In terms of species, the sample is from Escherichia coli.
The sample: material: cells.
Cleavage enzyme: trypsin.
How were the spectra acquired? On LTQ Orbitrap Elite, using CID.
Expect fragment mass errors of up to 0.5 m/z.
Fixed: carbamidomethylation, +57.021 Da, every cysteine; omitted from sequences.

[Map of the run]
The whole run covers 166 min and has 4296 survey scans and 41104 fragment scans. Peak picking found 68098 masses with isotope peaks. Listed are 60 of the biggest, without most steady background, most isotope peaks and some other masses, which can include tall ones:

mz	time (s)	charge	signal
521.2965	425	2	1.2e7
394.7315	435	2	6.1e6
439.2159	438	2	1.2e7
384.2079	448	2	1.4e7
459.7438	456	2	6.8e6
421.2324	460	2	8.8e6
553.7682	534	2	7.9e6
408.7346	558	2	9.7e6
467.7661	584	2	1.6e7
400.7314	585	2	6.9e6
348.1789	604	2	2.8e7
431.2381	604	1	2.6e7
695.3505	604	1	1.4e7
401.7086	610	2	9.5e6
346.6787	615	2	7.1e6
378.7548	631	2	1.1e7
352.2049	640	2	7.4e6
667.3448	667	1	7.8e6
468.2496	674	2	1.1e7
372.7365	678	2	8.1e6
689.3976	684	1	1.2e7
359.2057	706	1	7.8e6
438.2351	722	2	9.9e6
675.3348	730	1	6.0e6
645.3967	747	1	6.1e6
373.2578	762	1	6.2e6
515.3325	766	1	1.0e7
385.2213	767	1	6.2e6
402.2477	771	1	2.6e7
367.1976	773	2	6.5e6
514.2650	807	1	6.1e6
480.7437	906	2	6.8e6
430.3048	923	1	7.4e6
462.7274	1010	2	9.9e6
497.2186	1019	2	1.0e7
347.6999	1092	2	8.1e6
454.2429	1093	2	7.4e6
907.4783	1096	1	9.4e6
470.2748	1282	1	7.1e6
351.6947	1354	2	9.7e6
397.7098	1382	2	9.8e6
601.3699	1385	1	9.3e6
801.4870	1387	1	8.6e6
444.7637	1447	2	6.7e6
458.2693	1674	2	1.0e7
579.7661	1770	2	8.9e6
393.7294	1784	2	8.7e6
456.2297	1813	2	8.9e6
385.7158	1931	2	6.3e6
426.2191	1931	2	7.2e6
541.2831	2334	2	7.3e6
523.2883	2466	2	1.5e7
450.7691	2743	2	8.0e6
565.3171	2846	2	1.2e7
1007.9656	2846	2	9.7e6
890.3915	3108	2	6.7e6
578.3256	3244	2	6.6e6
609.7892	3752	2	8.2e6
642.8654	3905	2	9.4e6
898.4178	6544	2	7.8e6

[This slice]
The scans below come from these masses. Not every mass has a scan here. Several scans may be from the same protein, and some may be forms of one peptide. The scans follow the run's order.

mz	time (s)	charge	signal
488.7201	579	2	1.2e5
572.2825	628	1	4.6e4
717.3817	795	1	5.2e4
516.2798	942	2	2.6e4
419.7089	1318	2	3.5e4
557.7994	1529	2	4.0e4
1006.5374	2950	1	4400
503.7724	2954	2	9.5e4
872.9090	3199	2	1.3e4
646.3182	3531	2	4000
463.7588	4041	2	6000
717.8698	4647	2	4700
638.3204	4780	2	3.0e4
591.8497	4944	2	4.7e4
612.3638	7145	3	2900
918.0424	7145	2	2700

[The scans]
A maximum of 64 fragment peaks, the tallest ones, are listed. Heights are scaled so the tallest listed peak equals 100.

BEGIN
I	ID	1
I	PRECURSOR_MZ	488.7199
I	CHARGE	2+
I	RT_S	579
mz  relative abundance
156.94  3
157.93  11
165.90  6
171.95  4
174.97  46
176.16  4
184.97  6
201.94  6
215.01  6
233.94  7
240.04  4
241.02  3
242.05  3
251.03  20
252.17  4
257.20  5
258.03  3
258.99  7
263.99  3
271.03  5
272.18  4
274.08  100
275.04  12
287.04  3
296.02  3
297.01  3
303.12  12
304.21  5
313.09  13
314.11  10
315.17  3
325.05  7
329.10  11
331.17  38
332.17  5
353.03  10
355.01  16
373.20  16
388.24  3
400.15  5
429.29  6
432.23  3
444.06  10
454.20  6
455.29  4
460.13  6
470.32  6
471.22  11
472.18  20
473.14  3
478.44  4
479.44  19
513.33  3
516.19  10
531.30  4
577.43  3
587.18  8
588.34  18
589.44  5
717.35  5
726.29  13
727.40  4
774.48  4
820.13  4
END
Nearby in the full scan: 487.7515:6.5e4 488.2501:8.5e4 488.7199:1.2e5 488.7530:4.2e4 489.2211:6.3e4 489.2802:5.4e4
Annotation: 174.97 [y1] | 331.17 [y2] | 373.20 [b3] | 444.06 [b4] | 531.30 [b5] | 313.09 [y2-H2O] | 516.19 [y4-NH3] | 587.18 [y5-NH3] | 355.01 [b3-H2O] | 184.97 [a2] | 479.44 [parent-H2O 2+]
Matches:
1. (-17.03)-QTCASDRR	0.98
Protein: Transcriptional regulator SlyA (slyA, P0A8W3)

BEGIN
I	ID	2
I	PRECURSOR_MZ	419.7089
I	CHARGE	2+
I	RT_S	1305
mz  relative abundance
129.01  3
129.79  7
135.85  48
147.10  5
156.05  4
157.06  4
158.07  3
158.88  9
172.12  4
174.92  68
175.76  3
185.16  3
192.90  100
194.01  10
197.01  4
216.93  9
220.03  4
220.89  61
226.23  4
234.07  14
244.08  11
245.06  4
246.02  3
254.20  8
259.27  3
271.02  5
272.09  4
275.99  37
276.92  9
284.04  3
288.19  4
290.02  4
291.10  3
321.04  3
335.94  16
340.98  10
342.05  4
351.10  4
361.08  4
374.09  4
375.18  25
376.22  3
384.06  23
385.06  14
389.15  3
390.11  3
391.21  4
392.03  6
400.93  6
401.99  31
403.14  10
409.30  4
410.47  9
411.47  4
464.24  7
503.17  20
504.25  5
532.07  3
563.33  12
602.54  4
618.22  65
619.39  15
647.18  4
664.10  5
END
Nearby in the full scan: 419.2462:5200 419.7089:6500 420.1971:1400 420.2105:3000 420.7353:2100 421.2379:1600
Annotation: 174.92 [y1] | 275.99 [y2] | 375.18 [y3] | 503.17 [y4] | 618.22 [y5] | 220.89 [b2] | 335.94 [b3] | 563.33 [b5] | 664.10 [b6] | 647.18 [b6-NH3] | 192.90 [a2] | 410.47 [parent-H2O 2+] | 135.85 [Y immonium] | 376.22 [y3 isotope] | 504.25 [y4 isotope] | 619.39 [y5 isotope]
Matches:
1. GYDQVTR	0.99
Protein: Chemotaxis protein CheW (cheW, P0A966)

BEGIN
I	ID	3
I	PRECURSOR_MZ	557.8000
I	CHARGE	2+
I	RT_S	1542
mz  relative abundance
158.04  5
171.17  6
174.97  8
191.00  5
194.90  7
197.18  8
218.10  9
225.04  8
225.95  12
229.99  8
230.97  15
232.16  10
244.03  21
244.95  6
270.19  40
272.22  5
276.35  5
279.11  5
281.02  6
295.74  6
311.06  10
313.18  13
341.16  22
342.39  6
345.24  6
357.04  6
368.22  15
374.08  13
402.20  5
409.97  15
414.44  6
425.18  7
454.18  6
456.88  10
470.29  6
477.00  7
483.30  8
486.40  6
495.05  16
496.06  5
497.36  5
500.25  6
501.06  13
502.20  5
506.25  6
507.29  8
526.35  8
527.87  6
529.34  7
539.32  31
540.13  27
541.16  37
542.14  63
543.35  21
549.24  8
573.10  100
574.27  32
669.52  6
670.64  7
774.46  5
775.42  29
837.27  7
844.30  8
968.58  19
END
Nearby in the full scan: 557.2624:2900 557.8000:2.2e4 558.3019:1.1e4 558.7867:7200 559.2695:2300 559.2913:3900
Annotation: 174.97 [y1] | 501.06 [y5] | 774.46 [y8] | 529.34 [y11 2+] | 270.19 [b3] | 341.16 [b4] | 158.04 [y1-NH3] | 483.30 [y5-H2O] | 313.18 [a4] | 502.20 [y5 isotope]
Matches:
1. GVIADASTPAGR	0.90
Protein: Serine transporter (dlsT, Q8XAF5)

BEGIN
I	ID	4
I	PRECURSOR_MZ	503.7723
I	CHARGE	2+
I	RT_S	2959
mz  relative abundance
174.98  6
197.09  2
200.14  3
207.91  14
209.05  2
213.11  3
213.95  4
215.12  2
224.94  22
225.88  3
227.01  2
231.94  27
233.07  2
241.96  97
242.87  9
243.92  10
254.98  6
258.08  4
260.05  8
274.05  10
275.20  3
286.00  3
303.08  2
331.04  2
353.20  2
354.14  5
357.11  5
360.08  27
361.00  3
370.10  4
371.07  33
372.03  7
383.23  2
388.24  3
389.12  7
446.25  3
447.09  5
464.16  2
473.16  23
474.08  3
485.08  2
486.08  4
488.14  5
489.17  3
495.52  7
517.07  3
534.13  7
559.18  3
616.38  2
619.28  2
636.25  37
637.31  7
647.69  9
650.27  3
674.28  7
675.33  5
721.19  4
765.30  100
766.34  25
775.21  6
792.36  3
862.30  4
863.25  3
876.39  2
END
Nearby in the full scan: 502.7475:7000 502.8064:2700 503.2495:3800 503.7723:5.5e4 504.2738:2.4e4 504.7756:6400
Annotation: 174.98 [y1] | 231.94 [y2] | 360.08 [y3] | 473.16 [y4] | 636.25 [y5] | 765.30 [y6] | 447.09 [y7 2+] | 241.96 [b2] | 371.07 [b3] | 534.13 [b4] | 775.21 [b6] | 224.94 [b2-NH3] | 354.14 [b3-NH3] | 517.07 [b4-NH3] | 361.00 [y3 isotope] | 372.03 [b3 isotope] | 474.08 [y4 isotope] | 637.31 [y5 isotope] | 766.34 [y6 isotope]
Matches:
1. LQEYLQGR	0.99
Protein: Ribonuclease 3 (rnc, P0A7Y2)

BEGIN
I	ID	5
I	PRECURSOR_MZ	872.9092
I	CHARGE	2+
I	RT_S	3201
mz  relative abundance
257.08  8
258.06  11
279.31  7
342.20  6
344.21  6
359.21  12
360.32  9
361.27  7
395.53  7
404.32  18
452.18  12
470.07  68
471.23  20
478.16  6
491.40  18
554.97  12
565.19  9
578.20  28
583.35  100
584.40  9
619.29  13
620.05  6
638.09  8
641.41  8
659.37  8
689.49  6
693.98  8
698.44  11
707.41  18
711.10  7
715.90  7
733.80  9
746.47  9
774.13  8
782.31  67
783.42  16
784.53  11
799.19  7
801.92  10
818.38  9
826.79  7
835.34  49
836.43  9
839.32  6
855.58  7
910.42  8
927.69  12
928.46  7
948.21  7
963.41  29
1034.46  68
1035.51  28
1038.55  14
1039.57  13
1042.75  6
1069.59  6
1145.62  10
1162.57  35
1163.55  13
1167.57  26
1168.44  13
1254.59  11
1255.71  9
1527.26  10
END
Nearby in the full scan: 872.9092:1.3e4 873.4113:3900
Annotation: 404.32 [y4] | 491.40 [y5] | 578.20 [y6] | 707.41 [y7] | 835.34 [y8] | 963.41 [y9] | 1034.46 [y10] | 1162.57 [y11] | 342.20 [b3] | 470.07 [b4] | 583.35 [b5] | 782.31 [b7] | 910.42 [b8] | 1038.55 [b9] | 1167.57 [b10] | 1254.59 [b11] | 689.49 [y7-H2O] | 818.38 [y8-NH3] | 1145.62 [y11-NH3] | 452.18 [b4-H2O] | 565.19 [b5-H2O] | 471.23 [b4 isotope] | 584.40 [b5 isotope] | 783.42 [b7 isotope] | 836.43 [y8 isotope] | 1035.51 [y10 isotope] | 1163.55 [y11 isotope] | 1168.44 [b10 isotope] | 1255.71 [b11 isotope]
Matches:
1. (-17.03)-QTEQLQAQQESSADKA	0.99
Protein: Putative symporter YfeH (yfeH, P39836)

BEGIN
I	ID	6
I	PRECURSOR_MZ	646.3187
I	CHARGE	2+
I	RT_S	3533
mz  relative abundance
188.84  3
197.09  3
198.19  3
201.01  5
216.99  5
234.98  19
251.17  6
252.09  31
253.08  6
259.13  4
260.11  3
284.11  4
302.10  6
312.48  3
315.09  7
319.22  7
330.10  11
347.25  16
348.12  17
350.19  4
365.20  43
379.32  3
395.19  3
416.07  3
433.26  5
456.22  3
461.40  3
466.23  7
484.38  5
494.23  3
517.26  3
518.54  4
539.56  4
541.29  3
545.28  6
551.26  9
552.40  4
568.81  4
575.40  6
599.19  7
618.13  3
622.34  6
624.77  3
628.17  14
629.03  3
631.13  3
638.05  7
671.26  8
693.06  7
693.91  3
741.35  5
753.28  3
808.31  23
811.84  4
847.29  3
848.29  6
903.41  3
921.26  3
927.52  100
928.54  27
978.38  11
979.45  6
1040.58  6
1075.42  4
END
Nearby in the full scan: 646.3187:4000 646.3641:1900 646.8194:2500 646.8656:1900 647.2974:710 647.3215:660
Annotation: 494.23 [y4] | 551.26 [y5] | 622.34 [y6] | 808.31 [y8] | 921.26 [y9] | 978.38 [y10] | 484.38 [b5] | 599.19 [b6] | 741.35 [b8] | 330.10 [y3-NH3] | 903.41 [y9-H2O] | 466.23 [b5-H2O] | 927.52 [b10-H2O] | 456.22 [a5] | 347.25 [y3 or y7 2+] | 552.40 [y5 isotope] | 928.54 [b10-H2O isotope] | 979.45 [y10 isotope]
Matches:
1. AELGLDAAGM(+15.99)EAK	0.99
Protein: 1-deoxy-D-xylulose-5-phosphate synthase (dxs, Q8XE76)

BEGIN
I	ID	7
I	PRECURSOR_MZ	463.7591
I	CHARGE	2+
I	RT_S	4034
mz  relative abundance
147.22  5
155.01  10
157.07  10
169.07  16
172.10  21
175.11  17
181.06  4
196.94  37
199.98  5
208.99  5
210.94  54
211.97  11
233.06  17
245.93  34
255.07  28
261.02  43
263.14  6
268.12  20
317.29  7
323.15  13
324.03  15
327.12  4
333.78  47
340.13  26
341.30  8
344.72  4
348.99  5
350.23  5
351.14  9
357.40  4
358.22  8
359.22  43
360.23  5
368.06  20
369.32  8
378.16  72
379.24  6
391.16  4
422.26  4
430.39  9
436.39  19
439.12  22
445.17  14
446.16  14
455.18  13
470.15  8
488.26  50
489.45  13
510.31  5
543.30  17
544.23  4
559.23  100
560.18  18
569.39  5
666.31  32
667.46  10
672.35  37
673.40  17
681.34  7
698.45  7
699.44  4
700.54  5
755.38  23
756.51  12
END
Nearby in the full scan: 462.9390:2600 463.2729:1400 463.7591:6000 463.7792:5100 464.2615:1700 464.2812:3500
Annotation: 175.11 [y1] | 245.93 [y2] | 359.22 [y3] | 488.26 [y4] | 559.23 [y5] | 672.35 [y6] | 755.38 [y7] | 378.16 [y7 2+] | 172.10 [b2] | 255.07 [b3] | 368.06 [b4] | 439.12 [b5] | 681.34 [b7] | 157.07 [y1-H2O] | 155.01 [b2-NH3] | 351.14 [b4-NH3] | 422.26 [b5-NH3] | 340.13 [a4] | 360.23 [y3 isotope] | 489.45 [y4 isotope] | 560.18 [y5 isotope] | 673.40 [y6 isotope] | 756.51 [y7 isotope]
Matches:
1. GNT(-18.01)LAELAR	0.90
Protein: Ribonuclease 3 (rnc, P0A7Y2)

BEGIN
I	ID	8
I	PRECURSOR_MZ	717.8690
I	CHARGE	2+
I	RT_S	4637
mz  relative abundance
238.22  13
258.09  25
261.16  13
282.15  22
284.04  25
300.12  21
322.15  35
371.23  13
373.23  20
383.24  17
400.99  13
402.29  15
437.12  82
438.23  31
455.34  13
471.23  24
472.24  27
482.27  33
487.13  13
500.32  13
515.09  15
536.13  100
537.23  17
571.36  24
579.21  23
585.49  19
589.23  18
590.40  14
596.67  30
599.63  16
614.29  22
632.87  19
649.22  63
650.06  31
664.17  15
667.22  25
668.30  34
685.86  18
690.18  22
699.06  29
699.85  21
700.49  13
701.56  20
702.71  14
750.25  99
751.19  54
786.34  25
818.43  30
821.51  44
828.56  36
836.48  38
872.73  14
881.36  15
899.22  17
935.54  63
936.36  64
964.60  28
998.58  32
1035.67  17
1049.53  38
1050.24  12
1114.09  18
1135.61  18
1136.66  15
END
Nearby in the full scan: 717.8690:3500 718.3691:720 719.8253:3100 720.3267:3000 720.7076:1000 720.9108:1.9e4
Annotation: 322.15 [y2] | 437.12 [y3] | 536.13 [y4] | 649.22 [y5] | 750.25 [y6] | 821.51 [y7] | 935.54 [y8] | 1135.61 [y10] | 632.87 [y11 2+] | 300.12 [b3] | 500.32 [b5] | 614.29 [b6] | 786.34 [b8] | 998.58 [b10] | 282.15 [b3-H2O] | 482.27 [b5-H2O] | 667.22 [b7-H2O] | 881.36 [b9-H2O] | 472.24 [a5] | 668.30 [y12 2+ or b7-NH3] | 438.23 [y3 isotope] | 537.23 [y4 isotope] | 650.06 [y5 isotope] | 751.19 [y6 isotope] | 1136.66 [y10 isotope]
Matches:
1. VAESLNATLVDM(+15.99)R	0.99
Protein: 1-deoxy-D-xylulose-5-phosphate synthase (dxs, Q8XE76)

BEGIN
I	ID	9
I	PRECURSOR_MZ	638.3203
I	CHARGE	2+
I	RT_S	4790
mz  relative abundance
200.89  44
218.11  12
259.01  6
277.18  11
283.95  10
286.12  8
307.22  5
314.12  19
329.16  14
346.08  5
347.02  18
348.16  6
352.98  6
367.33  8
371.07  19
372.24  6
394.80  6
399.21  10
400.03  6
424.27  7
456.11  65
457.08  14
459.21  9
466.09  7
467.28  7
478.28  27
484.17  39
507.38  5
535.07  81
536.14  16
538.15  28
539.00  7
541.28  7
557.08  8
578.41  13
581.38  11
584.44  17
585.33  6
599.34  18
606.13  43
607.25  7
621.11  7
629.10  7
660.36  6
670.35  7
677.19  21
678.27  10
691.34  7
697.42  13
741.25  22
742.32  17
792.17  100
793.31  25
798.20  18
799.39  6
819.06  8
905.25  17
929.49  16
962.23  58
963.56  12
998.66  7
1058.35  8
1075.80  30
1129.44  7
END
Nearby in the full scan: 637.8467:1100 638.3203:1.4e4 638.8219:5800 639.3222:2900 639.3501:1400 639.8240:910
Compared with scan 6, the neutral mass is about 16.00 Da lighter. Shared peaks include that scan's b5, b6 and b8. Shifted by that mass: that scan's y4 to 478.28, y5 to 535.07, y6 to 606.13, y8 to 792.17, y9 to 905.25.
Annotation: 218.11 [y2] | 347.02 [y3] | 478.28 [y4] | 535.07 [y5] | 606.13 [y6] | 677.19 [y7] | 792.17 [y8] | 905.25 [y9] | 962.23 [y10] | 538.15 [y11 2+] | 200.89 [b2] | 314.12 [b3] | 371.07 [b4] | 484.17 [b5] | 599.34 [b6] | 670.35 [b7] | 741.25 [b8] | 798.20 [b9] | 929.49 [b10] | 1129.44 [b12] | 352.98 [b4-H2O] | 466.09 [b5-H2O] | 286.12 [a3] | 456.11 [a5] | 629.10 [parent-H2O 2+] | 372.24 [b4 isotope] | 536.14 [y5 isotope] | 607.25 [y6 isotope] | 678.27 [y7 isotope] | 793.31 [y8 isotope] | 799.39 [b9 isotope]
Matches:
1. AELGLDAAGMEAK	0.99
Protein: 1-deoxy-D-xylulose-5-phosphate synthase (dxs, Q8XE76)

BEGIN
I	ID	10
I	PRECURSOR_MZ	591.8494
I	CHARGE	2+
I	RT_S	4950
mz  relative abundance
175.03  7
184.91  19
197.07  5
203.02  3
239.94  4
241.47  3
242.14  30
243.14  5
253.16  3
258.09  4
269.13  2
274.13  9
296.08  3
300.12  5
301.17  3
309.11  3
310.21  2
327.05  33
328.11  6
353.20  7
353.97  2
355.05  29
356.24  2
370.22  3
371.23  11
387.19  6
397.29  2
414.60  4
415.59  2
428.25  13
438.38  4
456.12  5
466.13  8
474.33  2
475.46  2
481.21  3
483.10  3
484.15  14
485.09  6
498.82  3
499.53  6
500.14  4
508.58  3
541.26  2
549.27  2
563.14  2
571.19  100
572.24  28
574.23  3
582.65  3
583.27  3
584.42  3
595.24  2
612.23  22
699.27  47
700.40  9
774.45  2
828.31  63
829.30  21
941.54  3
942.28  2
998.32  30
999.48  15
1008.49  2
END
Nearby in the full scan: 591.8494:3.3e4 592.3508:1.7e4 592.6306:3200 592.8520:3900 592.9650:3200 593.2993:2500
Annotation: 175.03 [y1] | 274.13 [y2] | 387.19 [y3] | 474.33 [y4] | 571.19 [y5] | 699.27 [y6] | 828.31 [y7] | 414.60 [y7 2+] | 941.54 [y8] | 998.32 [y9] | 184.91 [b2] | 242.14 [b3] | 355.05 [b4] | 484.15 [b5] | 612.23 [b6] | 1008.49 [b10] | 370.22 [y3-NH3] | 466.13 [b5-H2O] | 595.24 [b6-NH3] | 327.05 [a4] | 356.24 [b4 isotope] | 572.24 [y5 isotope] | 700.40 [y6 isotope] | 829.30 [y7 isotope] | 999.48 [y9 isotope]
Matches:
1. AIGIEQPSLVR	0.99
Protein: Transcriptional regulator SlyA (slyA, P0A8W3)

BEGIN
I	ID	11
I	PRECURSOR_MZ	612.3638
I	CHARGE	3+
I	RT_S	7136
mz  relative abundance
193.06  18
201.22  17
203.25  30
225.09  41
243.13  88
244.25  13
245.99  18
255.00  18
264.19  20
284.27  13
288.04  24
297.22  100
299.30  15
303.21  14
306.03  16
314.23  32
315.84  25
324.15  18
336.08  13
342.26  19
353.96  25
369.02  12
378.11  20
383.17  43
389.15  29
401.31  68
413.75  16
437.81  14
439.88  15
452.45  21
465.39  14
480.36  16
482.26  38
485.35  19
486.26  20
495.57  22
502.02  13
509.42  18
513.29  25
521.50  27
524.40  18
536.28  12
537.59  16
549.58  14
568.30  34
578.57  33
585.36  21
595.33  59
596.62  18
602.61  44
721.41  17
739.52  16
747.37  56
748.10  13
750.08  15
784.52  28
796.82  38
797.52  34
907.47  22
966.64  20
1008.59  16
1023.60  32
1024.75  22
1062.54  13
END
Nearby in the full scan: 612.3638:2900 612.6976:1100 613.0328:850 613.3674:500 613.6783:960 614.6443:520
Annotation: 264.19 [y5 2+] | 784.52 [y7] | 747.37 [y14 2+] | 796.82 [y15 2+] | 243.13 [b3] | 342.26 [b4] | 299.30 [y3-H2O] | 509.42 [y5-H2O] | 225.09 [b3-H2O] | 324.15 [b4-H2O]
Matches:
1. GNAVGVELTPLEKLPIGK	0.60
Protein: 1-deoxy-D-xylulose-5-phosphate synthase (dxs, Q8XE76), if the peptide is right

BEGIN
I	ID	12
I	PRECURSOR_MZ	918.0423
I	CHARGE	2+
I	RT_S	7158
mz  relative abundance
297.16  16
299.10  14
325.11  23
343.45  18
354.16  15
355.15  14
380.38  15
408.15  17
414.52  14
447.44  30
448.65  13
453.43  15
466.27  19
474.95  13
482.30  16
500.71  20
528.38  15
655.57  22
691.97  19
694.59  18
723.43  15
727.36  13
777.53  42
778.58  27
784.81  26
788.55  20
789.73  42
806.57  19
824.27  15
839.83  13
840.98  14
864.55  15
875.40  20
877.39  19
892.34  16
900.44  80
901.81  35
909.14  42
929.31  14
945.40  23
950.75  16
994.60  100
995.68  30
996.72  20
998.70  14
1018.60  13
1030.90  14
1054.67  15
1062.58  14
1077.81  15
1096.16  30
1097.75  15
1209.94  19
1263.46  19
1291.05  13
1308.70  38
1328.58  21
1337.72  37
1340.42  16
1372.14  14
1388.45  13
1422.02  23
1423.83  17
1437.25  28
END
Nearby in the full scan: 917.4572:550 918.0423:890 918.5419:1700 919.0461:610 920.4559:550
Annotation: 414.52 [y4] | 655.57 [y6] | 784.81 [y7] | 994.60 [y9] | 1096.16 [y10] | 1337.72 [y12] | 1437.25 [y13] | 1308.70 [b13] | 1422.02 [b14] | 1077.81 [y10-H2O] | 723.43 [b8-NH3] | 909.14 [parent-H2O 2+] | 995.68 [y9 isotope]
Matches:
1. GNAVGVELTPLEKLPIGK	0.90
Protein: 1-deoxy-D-xylulose-5-phosphate synthase (dxs, Q8XE76)

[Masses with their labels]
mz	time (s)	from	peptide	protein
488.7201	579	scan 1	(-17.03)-QTCASDRR	slyA
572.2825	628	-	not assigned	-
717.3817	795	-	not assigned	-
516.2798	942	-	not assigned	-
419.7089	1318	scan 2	GYDQVTR	cheW
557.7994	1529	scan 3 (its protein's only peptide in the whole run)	GVIADASTPAGR	dlsT (rests on one peptide)
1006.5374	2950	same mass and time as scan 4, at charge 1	LQEYLQGR	rnc
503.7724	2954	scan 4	LQEYLQGR	rnc
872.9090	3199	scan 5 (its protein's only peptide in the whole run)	(-17.03)-QTEQLQAQQESSADKA	yfeH (rests on one peptide)
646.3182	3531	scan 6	AELGLDAAGM(+15.99)EAK	dxs
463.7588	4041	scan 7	GNT(-18.01)LAELAR	rnc
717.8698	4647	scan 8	VAESLNATLVDM(+15.99)R	dxs
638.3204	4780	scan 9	AELGLDAAGMEAK	dxs
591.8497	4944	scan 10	AIGIEQPSLVR	slyA
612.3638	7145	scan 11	GNAVGVELTPLEKLPIGK (uncertain)	dxs, if the peptide is right
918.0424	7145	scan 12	GNAVGVELTPLEKLPIGK	dxs

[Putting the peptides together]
- Scans 1 and 10: 2 peptides of Transcriptional regulator SlyA (slyA, P0A8W3). These scans cover residues 55-65 and 79-86 of its 144 residues.
- Scans 4 and 7: 2 peptides of Ribonuclease 3 (rnc, P0A7Y2). These scans cover residues 78-86 and 160-167 of its 226 residues.
- Scans 6, 8, 9 and 12: 3 peptides of 1-deoxy-D-xylulose-5-phosphate synthase (dxs, Q8XE76). These scans cover residues 479-496, 521-533 and 602-614 of its 620 residues. Scan 11 may belong here too.